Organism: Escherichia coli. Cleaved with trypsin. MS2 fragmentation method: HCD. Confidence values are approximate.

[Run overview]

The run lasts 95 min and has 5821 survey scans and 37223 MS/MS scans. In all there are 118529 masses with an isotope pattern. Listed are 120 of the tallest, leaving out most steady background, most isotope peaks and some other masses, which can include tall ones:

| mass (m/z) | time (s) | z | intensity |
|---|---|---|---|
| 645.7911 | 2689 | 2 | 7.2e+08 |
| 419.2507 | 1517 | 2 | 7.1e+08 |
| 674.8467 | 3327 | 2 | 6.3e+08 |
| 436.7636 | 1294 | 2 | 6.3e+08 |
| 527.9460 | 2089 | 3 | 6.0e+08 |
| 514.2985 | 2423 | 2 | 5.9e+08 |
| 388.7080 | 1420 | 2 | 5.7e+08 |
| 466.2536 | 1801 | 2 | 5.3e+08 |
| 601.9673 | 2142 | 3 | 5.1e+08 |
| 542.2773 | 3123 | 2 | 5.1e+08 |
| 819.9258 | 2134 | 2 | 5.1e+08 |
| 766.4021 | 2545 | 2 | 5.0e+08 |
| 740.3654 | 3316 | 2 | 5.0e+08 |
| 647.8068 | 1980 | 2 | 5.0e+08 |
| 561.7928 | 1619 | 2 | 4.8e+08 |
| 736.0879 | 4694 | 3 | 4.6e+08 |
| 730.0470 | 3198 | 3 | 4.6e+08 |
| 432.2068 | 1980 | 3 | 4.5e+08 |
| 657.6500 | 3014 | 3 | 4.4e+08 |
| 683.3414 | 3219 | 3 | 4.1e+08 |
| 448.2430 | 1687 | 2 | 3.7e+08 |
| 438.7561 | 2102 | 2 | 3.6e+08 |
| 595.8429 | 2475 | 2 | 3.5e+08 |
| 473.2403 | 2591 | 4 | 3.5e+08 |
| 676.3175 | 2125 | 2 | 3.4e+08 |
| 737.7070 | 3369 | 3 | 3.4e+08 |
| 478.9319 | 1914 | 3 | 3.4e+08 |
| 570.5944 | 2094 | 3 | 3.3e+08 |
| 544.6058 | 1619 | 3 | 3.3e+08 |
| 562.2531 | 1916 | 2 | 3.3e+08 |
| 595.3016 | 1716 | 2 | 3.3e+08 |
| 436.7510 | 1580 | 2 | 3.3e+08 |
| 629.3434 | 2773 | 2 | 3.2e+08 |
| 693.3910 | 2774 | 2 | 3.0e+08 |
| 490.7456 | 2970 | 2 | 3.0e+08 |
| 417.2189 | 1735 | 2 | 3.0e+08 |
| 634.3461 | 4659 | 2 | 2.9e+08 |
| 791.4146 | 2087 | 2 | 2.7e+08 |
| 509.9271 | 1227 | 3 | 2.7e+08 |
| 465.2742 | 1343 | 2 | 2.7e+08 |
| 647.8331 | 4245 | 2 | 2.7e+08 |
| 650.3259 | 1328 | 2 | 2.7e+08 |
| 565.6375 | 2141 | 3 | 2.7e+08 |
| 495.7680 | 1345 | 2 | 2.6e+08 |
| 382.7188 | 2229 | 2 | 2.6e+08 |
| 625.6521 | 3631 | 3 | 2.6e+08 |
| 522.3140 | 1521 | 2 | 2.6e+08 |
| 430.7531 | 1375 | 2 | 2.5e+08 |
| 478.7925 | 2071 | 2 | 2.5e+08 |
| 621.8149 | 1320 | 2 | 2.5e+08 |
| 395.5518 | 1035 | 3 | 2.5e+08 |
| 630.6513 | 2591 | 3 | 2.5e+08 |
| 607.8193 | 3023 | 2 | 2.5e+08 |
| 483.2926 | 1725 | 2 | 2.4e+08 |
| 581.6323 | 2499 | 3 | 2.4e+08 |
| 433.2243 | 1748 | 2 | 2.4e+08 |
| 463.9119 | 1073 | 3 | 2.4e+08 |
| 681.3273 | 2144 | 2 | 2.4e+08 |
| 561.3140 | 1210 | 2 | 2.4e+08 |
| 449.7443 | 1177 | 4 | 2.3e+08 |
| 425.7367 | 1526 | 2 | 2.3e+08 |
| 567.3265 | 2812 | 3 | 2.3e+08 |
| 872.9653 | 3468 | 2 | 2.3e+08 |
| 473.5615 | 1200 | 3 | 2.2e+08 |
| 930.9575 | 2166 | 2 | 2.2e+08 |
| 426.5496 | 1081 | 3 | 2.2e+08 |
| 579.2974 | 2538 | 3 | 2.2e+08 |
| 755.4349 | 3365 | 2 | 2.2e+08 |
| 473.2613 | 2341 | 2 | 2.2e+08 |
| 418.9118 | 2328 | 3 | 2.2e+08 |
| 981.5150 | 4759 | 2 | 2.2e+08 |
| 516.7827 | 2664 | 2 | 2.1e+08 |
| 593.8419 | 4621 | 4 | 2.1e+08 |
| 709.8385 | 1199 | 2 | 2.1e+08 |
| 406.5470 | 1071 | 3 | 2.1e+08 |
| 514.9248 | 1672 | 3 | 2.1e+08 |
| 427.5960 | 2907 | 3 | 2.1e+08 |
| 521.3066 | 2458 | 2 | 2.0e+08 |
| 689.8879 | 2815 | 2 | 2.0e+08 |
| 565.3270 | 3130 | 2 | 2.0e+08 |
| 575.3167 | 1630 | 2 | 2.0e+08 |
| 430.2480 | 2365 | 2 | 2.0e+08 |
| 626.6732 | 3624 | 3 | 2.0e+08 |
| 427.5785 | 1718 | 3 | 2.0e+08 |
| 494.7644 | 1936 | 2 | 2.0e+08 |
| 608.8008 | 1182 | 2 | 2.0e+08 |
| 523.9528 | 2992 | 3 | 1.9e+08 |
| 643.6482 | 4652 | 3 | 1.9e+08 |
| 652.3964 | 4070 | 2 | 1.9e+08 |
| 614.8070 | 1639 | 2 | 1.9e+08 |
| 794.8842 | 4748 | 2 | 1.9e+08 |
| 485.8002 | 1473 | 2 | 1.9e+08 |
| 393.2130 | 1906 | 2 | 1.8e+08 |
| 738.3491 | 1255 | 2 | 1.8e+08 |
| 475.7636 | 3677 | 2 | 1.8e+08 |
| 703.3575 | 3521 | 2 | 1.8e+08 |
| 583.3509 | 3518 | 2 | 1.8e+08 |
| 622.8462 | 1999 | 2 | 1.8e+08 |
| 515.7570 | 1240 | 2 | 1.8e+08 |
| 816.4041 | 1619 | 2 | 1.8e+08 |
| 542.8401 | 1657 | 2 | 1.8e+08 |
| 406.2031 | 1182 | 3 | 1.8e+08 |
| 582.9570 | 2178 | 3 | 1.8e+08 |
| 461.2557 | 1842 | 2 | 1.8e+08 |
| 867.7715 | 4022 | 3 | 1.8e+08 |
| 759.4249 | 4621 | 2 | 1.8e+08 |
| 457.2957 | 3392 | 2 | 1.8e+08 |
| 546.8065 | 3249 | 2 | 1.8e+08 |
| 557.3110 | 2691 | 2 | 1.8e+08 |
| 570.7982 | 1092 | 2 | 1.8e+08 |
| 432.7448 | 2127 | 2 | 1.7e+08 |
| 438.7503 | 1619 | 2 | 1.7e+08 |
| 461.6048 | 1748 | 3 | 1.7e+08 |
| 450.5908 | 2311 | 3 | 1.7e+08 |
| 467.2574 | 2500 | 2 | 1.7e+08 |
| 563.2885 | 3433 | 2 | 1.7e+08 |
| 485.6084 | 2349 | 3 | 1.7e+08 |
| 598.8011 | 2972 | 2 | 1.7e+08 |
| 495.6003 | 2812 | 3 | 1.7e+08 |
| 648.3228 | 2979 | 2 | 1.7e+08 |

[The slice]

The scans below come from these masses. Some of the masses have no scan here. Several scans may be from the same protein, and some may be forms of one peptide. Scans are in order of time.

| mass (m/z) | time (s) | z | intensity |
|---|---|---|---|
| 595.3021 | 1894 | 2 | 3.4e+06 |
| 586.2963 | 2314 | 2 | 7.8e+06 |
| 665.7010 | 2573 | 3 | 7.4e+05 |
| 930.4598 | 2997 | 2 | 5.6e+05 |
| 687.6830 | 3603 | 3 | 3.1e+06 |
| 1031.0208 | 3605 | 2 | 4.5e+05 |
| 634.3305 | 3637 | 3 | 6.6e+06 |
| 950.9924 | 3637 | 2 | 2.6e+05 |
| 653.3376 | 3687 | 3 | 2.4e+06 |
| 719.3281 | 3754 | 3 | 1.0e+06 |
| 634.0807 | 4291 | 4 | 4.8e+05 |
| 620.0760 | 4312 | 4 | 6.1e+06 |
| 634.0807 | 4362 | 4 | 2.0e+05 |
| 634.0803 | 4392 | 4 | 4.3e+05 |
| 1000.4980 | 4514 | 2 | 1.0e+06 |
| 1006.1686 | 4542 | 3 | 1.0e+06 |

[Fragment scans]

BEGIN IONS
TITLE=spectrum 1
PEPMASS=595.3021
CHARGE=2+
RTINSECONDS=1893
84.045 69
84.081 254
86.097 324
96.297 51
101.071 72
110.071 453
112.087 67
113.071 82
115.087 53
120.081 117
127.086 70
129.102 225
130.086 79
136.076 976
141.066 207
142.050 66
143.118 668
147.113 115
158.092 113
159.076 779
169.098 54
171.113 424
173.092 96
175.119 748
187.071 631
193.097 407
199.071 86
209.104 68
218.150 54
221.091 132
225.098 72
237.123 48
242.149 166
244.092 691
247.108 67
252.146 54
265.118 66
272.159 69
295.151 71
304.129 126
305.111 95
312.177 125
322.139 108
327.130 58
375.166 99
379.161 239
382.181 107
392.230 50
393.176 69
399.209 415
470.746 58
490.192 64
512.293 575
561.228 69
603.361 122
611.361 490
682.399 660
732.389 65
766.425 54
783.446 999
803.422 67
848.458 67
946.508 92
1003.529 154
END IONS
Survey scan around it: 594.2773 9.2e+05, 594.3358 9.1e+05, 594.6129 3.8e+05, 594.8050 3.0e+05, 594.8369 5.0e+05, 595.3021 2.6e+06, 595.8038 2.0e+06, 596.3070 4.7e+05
Possible sequences:
1. DAGYTAVISHR | confident, 99%
Protein: Enolase (eno, P0A6Q1)
Identified fragments: 86.097: immonium L/I; 110.071: immonium H; 112.087: immonium R-17; 136.076: immonium Y; 143.118: internal-AV-28; 158.092: y1-17; 159.076: a2; 171.113: internal-AV; 173.092: internal-TA; 175.119: y1; 187.071: b2; 193.097: internal-GY-28; 221.091: internal-GY; 225.098: internal-SH; 237.123: internal-YT-28; 244.092: b3; 247.108: internal-YT-18; 265.118: internal-YT; 272.159: internal-TAV; 295.151: y2-17; 304.129: internal-GYT-18; 312.177: y2; 322.139: internal-GYT; 382.181: y3-17; 392.230: y7^2; 393.176: internal-AGYT; 399.209: y3; 490.192: b5-18; 512.293: y4; 561.228: b6-18; 611.361: y5; 682.399: y6; 766.425: y7-17; 783.446: y7; 946.508: y8; 1003.529: y9

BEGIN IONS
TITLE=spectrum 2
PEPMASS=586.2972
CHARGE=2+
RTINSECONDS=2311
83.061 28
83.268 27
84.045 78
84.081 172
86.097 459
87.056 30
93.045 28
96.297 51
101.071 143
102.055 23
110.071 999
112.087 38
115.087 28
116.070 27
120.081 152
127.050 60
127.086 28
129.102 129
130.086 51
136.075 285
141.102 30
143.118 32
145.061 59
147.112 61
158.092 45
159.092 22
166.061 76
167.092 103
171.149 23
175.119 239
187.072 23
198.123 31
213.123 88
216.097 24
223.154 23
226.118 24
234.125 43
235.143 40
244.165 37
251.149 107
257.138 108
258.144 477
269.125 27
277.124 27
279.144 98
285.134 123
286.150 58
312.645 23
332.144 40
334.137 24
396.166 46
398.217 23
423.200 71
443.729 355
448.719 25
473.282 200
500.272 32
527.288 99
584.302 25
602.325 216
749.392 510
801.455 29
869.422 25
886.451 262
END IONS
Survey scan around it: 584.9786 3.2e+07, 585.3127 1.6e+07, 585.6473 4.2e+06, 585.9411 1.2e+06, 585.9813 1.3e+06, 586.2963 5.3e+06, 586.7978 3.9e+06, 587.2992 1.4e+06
Possible sequences:
1. (cam)-DIHFEGLQR | leaning, 70%
2. D(cam)IHFEGLQR | doubtful, 20%
Protein: Outer membrane protein assembly factor BamA (bamA, P0A942)
Identified fragments under the best match: 84.045: immonium E-18; 86.097: immonium L/I; 101.071: immonium Q; 102.055: immonium E; 110.071: immonium H; 112.087: immonium R-17; 120.081: immonium F; 145.061: a1; 158.092: y1-17; 175.119: y1; 187.072: internal-EG; 223.154: internal-IH-28; 251.149: internal-IH; 257.138: internal-HF-28; 258.144: a2; 285.134: internal-HF; 286.150: y2-17; 334.137: internal-FEG; 398.217: internal-IHF; 423.200: b3; 443.729: y7^2; 473.282: y4; 500.272: y8^2; 602.325: y5; 749.392: y6; 869.422: b7; 886.451: y7

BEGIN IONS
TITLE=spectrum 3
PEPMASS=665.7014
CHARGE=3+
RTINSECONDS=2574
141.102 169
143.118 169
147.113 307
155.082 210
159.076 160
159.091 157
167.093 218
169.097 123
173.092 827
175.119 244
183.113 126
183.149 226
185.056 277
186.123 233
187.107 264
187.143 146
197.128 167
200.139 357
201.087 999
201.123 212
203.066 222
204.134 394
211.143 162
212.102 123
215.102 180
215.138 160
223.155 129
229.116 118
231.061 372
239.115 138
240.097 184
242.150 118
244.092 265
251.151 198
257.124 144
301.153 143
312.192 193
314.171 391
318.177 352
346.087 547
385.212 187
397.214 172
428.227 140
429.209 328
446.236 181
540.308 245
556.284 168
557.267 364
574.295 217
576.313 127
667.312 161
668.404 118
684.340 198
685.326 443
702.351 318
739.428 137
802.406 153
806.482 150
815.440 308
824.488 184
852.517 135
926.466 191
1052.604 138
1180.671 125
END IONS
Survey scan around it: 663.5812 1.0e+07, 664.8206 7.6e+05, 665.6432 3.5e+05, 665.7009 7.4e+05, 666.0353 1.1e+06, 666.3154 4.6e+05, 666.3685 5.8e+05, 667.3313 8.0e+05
Possible sequences:
1. AELAKPLTLDQLQQQNGK | confident, 99%
Protein: Thiosulfate sulfurtransferase YnjE (ynjE, P78067)
Identified fragments: 147.113: y1; 173.092: a2; 183.149: internal-PL-28; 186.123: y2-18; 187.107: y2-17; 187.143: internal-LT-28; 197.128: internal-LT-18; 200.139: internal-AK; 201.087: b2; 201.123: internal-LD-28; 204.134: y2; 211.143: internal-PL; 215.138: internal-LT; 229.116: internal-LD; 242.150: internal-QL; 244.092: internal-DQ; 257.124: internal-QQ; 301.153: y3-17; 312.192: internal-PLT; 314.171: b3; 318.177: y3; 385.212: b4; 428.227: y4-18; 429.209: y4-17; 446.236: y4; 557.267: y5-17; 574.295: y5; 685.326: y6-17; 702.351: y6; 806.482: b8-18; 815.440: y7; 824.488: b8; 926.466: y8-17; 1052.604: b10

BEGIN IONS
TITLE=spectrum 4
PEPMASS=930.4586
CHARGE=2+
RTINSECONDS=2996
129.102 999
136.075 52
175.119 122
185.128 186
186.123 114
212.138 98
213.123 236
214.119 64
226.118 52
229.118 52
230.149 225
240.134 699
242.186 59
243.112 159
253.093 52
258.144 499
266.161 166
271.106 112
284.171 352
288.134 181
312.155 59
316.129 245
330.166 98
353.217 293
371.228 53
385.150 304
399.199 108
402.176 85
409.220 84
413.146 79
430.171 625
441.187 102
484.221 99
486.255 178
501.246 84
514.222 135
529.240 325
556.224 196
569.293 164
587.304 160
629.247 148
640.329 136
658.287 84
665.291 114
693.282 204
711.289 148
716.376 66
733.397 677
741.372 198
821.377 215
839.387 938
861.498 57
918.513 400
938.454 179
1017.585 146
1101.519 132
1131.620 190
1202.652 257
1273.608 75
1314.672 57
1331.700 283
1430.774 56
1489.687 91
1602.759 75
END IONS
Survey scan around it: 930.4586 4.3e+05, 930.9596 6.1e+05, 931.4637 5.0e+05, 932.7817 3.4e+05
Possible sequences:
1. (cam)-VTLDTATYVPIDDDHK | leaning, 75%
Protein: Outer membrane protein assembly factor BamA (bamA, P0A942), if the peptide is right
Identified fragments: 129.102: a1; 136.075: immonium Y; 229.118: internal-LD; 230.149: a2; 240.134: b2-18; 253.093: internal-DH; 258.144: b2; 266.161: y2-18; 284.171: y2; 312.155: internal-TLD-18; 330.166: internal-TLD; 353.217: b3-18; 371.228: b3; 399.199: y3; 486.255: b4; 514.222: y4; 556.224: internal-PIDDD; 569.293: b5-18; 587.304: b5; 629.247: y5; 640.329: b6-18; 693.282: internal-PIDDDH; 741.372: b7-18; 821.377: y7-18; 839.387: y7; 938.454: y8; 1101.519: y9; 1273.608: y11; 1489.687: y13; 1602.759: y14

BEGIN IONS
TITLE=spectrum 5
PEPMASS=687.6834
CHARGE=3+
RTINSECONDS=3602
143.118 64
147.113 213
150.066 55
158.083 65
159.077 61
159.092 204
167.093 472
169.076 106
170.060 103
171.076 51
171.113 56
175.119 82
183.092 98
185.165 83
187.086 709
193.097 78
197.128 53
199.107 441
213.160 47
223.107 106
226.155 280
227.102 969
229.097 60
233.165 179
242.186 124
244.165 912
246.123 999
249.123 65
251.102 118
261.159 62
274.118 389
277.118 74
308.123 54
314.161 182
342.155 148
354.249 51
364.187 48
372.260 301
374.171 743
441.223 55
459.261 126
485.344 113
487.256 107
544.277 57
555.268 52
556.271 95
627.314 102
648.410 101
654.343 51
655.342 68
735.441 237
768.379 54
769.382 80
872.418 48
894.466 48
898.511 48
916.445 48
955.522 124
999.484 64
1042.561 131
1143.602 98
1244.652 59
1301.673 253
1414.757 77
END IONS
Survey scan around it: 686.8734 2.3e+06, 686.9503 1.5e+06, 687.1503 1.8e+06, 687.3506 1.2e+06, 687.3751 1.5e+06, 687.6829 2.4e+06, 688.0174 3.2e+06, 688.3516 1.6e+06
Possible sequences:
1. SWPEFIGTTSGYSYIKPK | confident, 98%
Protein: Thiosulfate sulfurtransferase YnjE (ynjE, P78067)
Identified fragments: 147.113: y1; 159.092: immonium W; 226.155: y2-18; 244.165: y2; 246.123: a2; 274.118: b2; 308.123: internal-SGY; 354.249: y3-18; 364.187: internal-SYI; 372.260: y3; 374.171: internal-PEF; 485.344: y4; 487.256: internal-PEFI; 544.277: internal-PEFIG; 648.410: y5; 735.441: y6; 894.466: y16^2; 898.511: y7; 955.522: y8; 1042.561: y9; 1143.602: y10; 1244.652: y11; 1301.673: y12; 1414.757: y13

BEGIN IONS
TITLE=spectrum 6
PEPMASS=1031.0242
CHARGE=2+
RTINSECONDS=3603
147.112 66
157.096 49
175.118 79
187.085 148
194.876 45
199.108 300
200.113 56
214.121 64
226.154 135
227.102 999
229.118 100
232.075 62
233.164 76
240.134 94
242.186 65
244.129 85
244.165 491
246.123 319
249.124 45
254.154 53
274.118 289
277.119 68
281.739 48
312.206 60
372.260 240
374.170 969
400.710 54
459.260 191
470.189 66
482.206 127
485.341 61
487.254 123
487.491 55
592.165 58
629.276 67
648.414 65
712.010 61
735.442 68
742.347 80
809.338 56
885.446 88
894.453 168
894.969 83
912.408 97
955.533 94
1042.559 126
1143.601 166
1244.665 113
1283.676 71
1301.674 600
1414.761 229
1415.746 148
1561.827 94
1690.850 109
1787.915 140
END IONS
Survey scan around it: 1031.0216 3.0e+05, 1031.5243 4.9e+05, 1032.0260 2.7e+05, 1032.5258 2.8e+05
Same neutral mass as scan 5, at another charge and at about the same time. Shared peaks include that scan's y6, y8, y9, y10, y11, y12, y13 and y16^2.
Possible sequences:
1. SWPEFIGTTSGYSYIKPK | confident, 99%
Protein: Thiosulfate sulfurtransferase YnjE (ynjE, P78067)
Identified fragments: 147.112: y1; 199.108: internal-PE-28; 200.113: internal-PE-28 iso1; 226.154: y2-18; 227.102: internal-PE; 242.186: internal-IK; 244.165: y2; 246.123: a2; 249.124: internal-EF-28; 274.118: b2; 277.119: internal-EF; 372.260: y3; 374.170: internal-PEF; 482.206: b4-18; 485.341: y4; 487.254: internal-PEFI; 629.276: b5-18; 648.414: y5; 735.442: y6; 742.347: b6-18; 885.446: y16-18^2; 894.453: y16^2; 955.533: y8; 1042.559: y9; 1143.601: y10; 1244.665: y11; 1283.676: y12-18; 1301.674: y12; 1414.761: y13; 1561.827: y14; 1690.850: y15; 1787.915: y16

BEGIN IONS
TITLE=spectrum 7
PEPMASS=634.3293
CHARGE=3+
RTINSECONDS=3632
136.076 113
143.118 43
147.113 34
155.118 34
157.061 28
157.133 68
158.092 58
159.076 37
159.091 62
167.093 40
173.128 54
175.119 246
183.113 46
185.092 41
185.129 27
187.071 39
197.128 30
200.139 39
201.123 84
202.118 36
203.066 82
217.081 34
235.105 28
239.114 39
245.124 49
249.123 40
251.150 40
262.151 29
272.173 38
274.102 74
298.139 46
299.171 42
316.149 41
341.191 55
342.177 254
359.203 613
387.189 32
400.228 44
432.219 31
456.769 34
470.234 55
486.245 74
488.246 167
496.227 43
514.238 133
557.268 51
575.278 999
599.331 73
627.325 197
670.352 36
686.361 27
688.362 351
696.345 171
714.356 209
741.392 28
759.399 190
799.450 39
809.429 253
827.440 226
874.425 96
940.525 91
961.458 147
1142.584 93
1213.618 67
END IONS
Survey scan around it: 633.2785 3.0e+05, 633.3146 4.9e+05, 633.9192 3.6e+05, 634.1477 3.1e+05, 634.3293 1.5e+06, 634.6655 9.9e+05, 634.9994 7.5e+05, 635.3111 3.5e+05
Possible sequences:
1. AGFTHISILSDALSEPSR | confident, 99%
Protein: a variant or close relative of Thiosulfate sulfurtransferase YnjE (ynjE, P78067)
Identified fragments: 157.133: internal-AL-28; 158.092: y1-17; 159.076: internal-DA-28; 173.128: internal-IS-28; 175.119: y1; 183.113: internal-IS-18; 185.092: internal-PS; 185.129: internal-AL; 187.071: internal-DA; 201.123: internal-IS; 203.066: internal-SD; 217.081: internal-SE; 239.114: internal-TH; 245.124: y2-17; 249.123: internal-FT; 251.150: internal-HI; 262.151: y2; 274.102: internal-SDA; 298.139: internal-LSD-18; 316.149: internal-LSD; 341.191: y3-18; 342.177: y3-17; 359.203: y3; 387.189: internal-LSDA; 470.234: y4-18; 486.245: a5; 488.246: y4; 496.227: b5-18; 514.238: b5; 557.268: y5-18; 575.278: y5; 599.331: a6; 627.325: b6; 670.352: y6-18; 686.361: a7; 688.362: y6; 696.345: b7-18; 714.356: b7; 741.392: y7-18; 759.399: y7; 799.450: a8; 809.429: b8-18; 827.440: b8; 874.425: y8; 940.525: b9; 961.458: y9; 1142.584: b11; 1213.618: b12

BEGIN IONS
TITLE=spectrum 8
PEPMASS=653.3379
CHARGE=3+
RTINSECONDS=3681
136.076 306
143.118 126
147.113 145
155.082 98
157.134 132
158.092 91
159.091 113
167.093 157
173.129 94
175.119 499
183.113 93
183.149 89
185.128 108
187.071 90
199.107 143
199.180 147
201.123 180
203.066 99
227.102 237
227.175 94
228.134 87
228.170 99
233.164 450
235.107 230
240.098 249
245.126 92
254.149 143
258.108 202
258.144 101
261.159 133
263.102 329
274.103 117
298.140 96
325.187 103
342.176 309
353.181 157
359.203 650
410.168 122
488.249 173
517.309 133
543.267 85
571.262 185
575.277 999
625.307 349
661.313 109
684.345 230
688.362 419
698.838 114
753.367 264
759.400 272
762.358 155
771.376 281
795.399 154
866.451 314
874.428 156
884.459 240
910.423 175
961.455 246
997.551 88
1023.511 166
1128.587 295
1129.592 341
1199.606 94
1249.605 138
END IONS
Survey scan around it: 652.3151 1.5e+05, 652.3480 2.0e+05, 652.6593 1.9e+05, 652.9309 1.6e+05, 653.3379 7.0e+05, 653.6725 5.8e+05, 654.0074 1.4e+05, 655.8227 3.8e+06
Compared with scan 7, this peptide measures about 57.03 Da heavier. Shared peaks include that scan's y1, y3, y4, y5, y6, y7, y8 and y9. Moved by the same mass: that scan's b5 to 571.262, b6 to 684.345, b7 to 771.376, b8 to 884.459, b9 to 997.551.
Possible sequences:
1. (cam)-AGFTHISILSDALSEPSR | tentative, 55%
2. AGFTH(cam)ISILSDALSEPSR | doubtful, 15%
Protein: a variant or close relative of Thiosulfate sulfurtransferase YnjE (ynjE, P78067), if the peptide is right
Identified fragments under the best match: 157.134: internal-AL-28; 158.092: a2; 173.129: internal-IS-28; 175.119: y1; 183.113: internal-IS-18; 185.128: internal-AL; 187.071: internal-DA; 199.107: internal-EP-28; 199.180: internal-IL-28; 201.123: internal-IS; 203.066: internal-SD; 227.102: internal-EP; 227.175: internal-IL; 245.126: y2-17; 274.103: internal-SDA; 342.176: y3-17; 359.203: y3; 488.249: y4; 543.267: a5; 571.262: b5; 575.277: y5; 684.345: b6; 688.362: y6; 753.367: b7-18; 759.400: y7; 771.376: b7; 866.451: b8-18; 874.428: y8; 884.459: b8; 961.455: y9; 997.551: b9; 1199.606: b11

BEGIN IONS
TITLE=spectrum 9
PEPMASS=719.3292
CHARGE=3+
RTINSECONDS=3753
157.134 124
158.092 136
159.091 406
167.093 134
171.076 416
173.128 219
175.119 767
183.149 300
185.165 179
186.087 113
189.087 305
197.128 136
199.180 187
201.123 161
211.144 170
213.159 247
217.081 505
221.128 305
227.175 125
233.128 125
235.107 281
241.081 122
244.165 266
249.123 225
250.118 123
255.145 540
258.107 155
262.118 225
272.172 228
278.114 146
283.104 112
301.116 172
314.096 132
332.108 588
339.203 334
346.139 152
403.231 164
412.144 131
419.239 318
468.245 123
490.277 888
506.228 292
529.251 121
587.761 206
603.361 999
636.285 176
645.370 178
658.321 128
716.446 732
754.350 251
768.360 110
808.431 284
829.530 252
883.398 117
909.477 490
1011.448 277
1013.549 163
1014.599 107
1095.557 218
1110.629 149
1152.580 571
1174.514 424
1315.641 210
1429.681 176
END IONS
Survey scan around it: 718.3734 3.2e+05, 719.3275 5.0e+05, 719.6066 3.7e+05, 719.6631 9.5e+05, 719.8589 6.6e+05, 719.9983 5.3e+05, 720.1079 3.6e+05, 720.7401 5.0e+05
Possible sequences:
1. TDDFTFNYGWTYNKLDR | confident, 99%
Protein: Outer membrane protein assembly factor BamA (bamA, P0A942)
Identified fragments: 158.092: y1-17; 159.091: immonium W; 175.119: y1; 189.087: a2; 217.081: b2; 314.096: b3-18; 332.108: b3; 403.231: y3; 645.370: y5; 658.321: y10^2; 808.431: y6; 909.477: y7; 1095.557: y8; 1152.580: y9; 1315.641: y10; 1429.681: y11

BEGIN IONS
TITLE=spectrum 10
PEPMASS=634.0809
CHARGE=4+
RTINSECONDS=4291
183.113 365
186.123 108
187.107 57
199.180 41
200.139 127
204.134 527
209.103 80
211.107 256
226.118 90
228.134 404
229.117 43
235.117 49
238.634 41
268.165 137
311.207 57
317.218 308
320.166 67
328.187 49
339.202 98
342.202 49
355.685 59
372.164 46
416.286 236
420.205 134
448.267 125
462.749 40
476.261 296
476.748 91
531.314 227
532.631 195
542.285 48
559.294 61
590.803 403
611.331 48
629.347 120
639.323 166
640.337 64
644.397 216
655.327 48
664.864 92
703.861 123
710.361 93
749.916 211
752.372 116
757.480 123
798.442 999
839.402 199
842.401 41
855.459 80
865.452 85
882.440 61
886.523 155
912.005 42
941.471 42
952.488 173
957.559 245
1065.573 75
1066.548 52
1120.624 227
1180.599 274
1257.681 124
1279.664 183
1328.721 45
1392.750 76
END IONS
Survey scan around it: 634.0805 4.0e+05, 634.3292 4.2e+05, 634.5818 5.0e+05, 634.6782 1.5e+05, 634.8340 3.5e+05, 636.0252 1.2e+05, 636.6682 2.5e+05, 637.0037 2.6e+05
Possible sequences:
1. LPHFEQLVYPQWLH(cam)DLQQGK | doubtful, 30%
Protein: Thiosulfate sulfurtransferase YnjE (ynjE, P78067), if the peptide is right
Identified fragments: 186.123: y2-18; 187.107: y2-17; 204.134: y2; 655.327: y10^2; 703.861: y11^2; 752.372: b6; 865.452: b7; 882.440: y7

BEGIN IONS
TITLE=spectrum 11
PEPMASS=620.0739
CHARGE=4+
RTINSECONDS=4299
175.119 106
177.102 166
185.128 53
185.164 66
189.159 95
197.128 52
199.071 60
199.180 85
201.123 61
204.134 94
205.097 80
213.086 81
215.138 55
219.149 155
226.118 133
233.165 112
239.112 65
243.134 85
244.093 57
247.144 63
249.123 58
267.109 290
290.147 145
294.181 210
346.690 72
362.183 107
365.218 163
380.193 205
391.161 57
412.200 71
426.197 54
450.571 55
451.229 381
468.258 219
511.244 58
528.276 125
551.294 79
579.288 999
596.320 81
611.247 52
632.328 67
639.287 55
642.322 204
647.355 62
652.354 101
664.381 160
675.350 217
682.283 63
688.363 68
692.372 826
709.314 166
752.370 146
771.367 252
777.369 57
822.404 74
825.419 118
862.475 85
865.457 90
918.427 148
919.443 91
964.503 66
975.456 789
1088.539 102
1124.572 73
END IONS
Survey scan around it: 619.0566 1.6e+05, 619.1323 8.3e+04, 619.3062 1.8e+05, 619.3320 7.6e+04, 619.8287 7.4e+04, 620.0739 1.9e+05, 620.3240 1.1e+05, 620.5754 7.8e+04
Possible sequences:
1. LPHFEQLVYPQWLHDLQQGK as its M+1 isotope | leaning, 75%
Protein: Thiosulfate sulfurtransferase YnjE (ynjE, P78067), if the peptide is right
Identified fragments: 204.134: y2; 450.571: y11^3; 675.350: y11^2; 688.363: y6; 752.370: b6; 825.419: y7; 865.457: b7; 1124.572: y9

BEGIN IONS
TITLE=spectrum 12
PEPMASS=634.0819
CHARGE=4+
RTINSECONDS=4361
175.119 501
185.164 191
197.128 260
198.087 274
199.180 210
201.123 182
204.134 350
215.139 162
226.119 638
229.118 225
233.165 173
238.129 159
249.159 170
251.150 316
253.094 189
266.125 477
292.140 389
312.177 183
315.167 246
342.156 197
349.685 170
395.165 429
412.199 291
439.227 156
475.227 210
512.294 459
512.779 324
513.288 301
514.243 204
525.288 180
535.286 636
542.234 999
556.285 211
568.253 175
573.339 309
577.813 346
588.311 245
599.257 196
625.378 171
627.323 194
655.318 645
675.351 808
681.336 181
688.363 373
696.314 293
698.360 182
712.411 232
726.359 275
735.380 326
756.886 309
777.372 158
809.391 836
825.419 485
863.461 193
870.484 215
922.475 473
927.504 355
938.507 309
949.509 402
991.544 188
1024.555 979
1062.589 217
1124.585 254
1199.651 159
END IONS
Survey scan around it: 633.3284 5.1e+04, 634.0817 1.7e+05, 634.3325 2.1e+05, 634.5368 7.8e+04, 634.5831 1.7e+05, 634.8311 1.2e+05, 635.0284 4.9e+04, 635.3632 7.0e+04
Possible sequences:
1. (cam)-LPHFEQLVYPQWLHDLQQGK | doubtful, 35%
2. LPH(cam)FEQLVYPQWLHDLQQGK | doubtful, 30%
Protein: Thiosulfate sulfurtransferase YnjE (ynjE, P78067), if the peptide is right
Identified fragments under the best match: 204.134: y2; 315.167: y3-17; 412.199: internal-PQW; 542.234: internal-HFEQ; 573.339: y5; 675.351: y11^2; 681.336: b5; 688.363: y6; 756.886: y12^2; 777.372: internal-PQWLHD; 809.391: b6; 825.419: y7; 922.475: b7; 938.507: y8; 1124.585: y9

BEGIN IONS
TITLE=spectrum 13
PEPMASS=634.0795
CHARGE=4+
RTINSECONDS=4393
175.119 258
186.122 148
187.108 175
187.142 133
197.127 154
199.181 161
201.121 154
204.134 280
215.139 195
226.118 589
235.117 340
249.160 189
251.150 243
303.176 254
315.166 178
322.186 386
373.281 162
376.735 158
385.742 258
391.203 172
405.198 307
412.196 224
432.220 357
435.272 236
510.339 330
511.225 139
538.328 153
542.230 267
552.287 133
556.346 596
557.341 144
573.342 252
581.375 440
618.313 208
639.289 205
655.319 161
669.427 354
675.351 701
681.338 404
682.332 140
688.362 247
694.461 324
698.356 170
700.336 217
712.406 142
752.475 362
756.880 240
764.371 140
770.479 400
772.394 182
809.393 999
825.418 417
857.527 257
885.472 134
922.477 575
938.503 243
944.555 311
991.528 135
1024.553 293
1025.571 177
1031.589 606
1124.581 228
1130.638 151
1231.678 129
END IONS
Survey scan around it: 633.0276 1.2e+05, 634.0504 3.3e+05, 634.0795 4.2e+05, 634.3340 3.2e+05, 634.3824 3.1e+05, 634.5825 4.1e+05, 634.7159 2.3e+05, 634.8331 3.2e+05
Possible sequences:
1. (cam)-LPHFEQLVYPQWLHDLQQGK | tentative, 50%
2. LPH(cam)FEQLVYPQWLHDLQQGK | doubtful, 20%
Protein: Thiosulfate sulfurtransferase YnjE (ynjE, P78067), if the peptide is right
Identified fragments under the best match: 186.122: y2-18; 187.108: y2-17; 204.134: y2; 315.166: y3-17; 405.198: b6^2; 412.196: internal-PQW; 552.287: b4; 573.342: y5; 618.313: y10-17^2; 639.289: internal-PHFEQ; 675.351: y11^2; 681.338: b5; 688.362: y6; 756.880: y12^2; 809.393: b6; 825.418: y7; 922.477: b7; 938.503: y8; 1124.581: y9

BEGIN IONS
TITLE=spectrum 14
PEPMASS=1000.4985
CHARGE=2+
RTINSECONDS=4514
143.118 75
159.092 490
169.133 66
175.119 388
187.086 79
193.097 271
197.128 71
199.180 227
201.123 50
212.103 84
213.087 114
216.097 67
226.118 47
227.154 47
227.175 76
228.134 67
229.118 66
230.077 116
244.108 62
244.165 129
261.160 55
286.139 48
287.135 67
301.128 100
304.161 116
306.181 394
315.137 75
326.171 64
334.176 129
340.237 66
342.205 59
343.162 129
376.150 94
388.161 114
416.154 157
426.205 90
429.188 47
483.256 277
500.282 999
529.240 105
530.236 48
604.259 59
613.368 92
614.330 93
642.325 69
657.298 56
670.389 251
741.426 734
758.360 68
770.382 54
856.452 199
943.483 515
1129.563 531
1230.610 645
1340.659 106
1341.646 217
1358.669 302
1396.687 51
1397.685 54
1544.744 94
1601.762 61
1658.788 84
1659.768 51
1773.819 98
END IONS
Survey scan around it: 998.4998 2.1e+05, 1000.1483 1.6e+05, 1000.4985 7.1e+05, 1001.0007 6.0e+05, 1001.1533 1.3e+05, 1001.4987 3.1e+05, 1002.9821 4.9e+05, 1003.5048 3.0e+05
Possible sequences:
1. LLDGGWQTWSDAGLPVER | confident, 99%
Protein: Thiosulfate sulfurtransferase YnjE (ynjE, P78067)
Identified fragments: 159.092: immonium W; 169.133: internal-PV-28; 175.119: y1; 197.128: internal-PV; 199.180: a2; 201.123: internal-LD-28; 227.175: b2; 229.118: internal-LD; 230.077: internal-DGG; 244.108: internal-GW; 286.139: internal-LDG; 287.135: y2-17; 301.128: internal-GGW; 304.161: y2; 326.171: internal-PVE; 342.205: b3; 343.162: internal-LDGG; 416.154: internal-DGGW; 429.188: internal-GGWQ; 483.256: y4-17; 500.282: y4; 613.368: y5; 614.330: a6; 642.325: b6; 670.389: y6; 741.426: y7; 770.382: b7; 856.452: y8; 943.483: y9; 1129.563: y10; 1230.610: y11; 1340.659: y12-18; 1341.646: y12-17; 1358.669: y12; 1544.744: y13; 1601.762: y14; 1658.788: y15; 1773.819: y16

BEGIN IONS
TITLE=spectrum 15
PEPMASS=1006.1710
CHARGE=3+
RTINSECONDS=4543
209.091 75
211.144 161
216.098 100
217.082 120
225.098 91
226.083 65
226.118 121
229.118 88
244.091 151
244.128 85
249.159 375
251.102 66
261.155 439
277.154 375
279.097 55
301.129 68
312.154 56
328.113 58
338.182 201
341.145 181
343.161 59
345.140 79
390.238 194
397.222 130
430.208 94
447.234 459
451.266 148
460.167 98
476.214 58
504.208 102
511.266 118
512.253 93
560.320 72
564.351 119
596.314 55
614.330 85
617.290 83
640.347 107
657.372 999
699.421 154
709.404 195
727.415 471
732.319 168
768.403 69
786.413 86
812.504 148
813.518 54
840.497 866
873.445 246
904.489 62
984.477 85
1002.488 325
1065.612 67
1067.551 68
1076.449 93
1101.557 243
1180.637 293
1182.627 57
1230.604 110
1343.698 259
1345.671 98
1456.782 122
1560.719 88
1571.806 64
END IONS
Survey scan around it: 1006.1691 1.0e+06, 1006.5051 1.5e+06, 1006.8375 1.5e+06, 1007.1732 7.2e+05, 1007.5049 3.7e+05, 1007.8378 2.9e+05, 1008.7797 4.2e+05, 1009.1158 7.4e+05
Possible sequences:
1. LYLISHIPGADYIDTNEVESEPLWNK | confident, 99%
Protein: Thiosulfate sulfurtransferase YnjE (ynjE, P78067)
Identified fragments: 211.144: internal-IP; 216.098: internal-TN; 217.082: internal-DT; 225.098: internal-SH; 226.083: internal-NE-18; 226.118: internal-PGA; 229.118: internal-ID; 244.091: internal-NE; 244.128: y2-17; 249.159: a2; 251.102: internal-DY-28; 261.155: y2; 277.154: b2; 279.097: internal-DY; 301.129: internal-WN; 338.182: internal-ISH; 341.145: internal-PGAD; 343.161: internal-NEV; 345.140: internal-TNE; 390.238: b3; 397.222: internal-PLW; 430.208: y3-17; 447.234: y3; 451.266: internal-LISH; 460.167: internal-DTNE; 504.208: internal-PGADY; 511.266: internal-PLWN; 560.320: y4; 617.290: internal-PGADYI; 640.347: y5-17; 657.372: y5; 699.421: a6; 709.404: b6-18; 727.415: b6; 768.403: y6-18; 786.413: y6; 812.504: a7; 840.497: b7; 873.445: y7; 984.477: y8-18; 1002.488: y8; 1065.612: b10; 1101.557: y9; 1180.637: b11; 1230.604: y10; 1343.698: b12; 1456.782: b13; 1560.719: y13; 1571.806: b14

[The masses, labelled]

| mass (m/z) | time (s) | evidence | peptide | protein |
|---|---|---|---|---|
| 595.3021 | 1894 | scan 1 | DAGYTAVISHR | eno |
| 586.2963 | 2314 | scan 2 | (cam)-DIHFEGLQR (site uncertain) | bamA |
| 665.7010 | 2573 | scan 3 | AELAKPLTLDQLQQQNGK | ynjE |
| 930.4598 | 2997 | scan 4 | (cam)-VTLDTATYVPIDDDHK (uncertain) | bamA, if the peptide is right |
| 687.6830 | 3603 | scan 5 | SWPEFIGTTSGYSYIKPK | ynjE |
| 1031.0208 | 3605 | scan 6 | SWPEFIGTTSGYSYIKPK | ynjE |
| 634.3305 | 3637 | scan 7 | AGFTHISILSDALSEPSR | a variant or close relative of ynjE |
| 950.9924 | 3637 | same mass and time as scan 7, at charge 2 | AGFTHISILSDALSEPSR | a variant or close relative of ynjE |
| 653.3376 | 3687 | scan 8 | (cam)-AGFTHISILSDALSEPSR (uncertain) | a variant or close relative of ynjE, if the peptide is right |
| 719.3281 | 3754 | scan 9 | TDDFTFNYGWTYNKLDR | bamA |
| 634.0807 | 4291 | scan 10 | LPHFEQLVYPQWLH(cam)DLQQGK (only a guess) | ynjE, if the peptide is right |
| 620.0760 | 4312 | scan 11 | LPHFEQLVYPQWLHDLQQGK as its M+1 isotope (uncertain) | ynjE, if the peptide is right |
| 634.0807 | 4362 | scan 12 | (cam)-LPHFEQLVYPQWLHDLQQGK (only a guess) | ynjE, if the peptide is right |
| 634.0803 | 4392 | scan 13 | (cam)-LPHFEQLVYPQWLHDLQQGK (only a guess) | ynjE, if the peptide is right |
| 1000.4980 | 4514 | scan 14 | LLDGGWQTWSDAGLPVER | ynjE |
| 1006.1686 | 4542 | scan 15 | LYLISHIPGADYIDTNEVESEPLWNK | ynjE |

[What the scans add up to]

- Scans 2 and 9: 2 peptides of Outer membrane protein assembly factor BamA (bamA, P0A942). These scans cover residues 28-36 and 567-583 of its 810 residues. Scan 4 may belong here too.
- Scans 3, 5, 6, 7, 14 and 15: 5 peptides of Thiosulfate sulfurtransferase YnjE (ynjE, P78067) or of its close relatives. Scans 8, 10, 11, 12 and 13 may belong here too.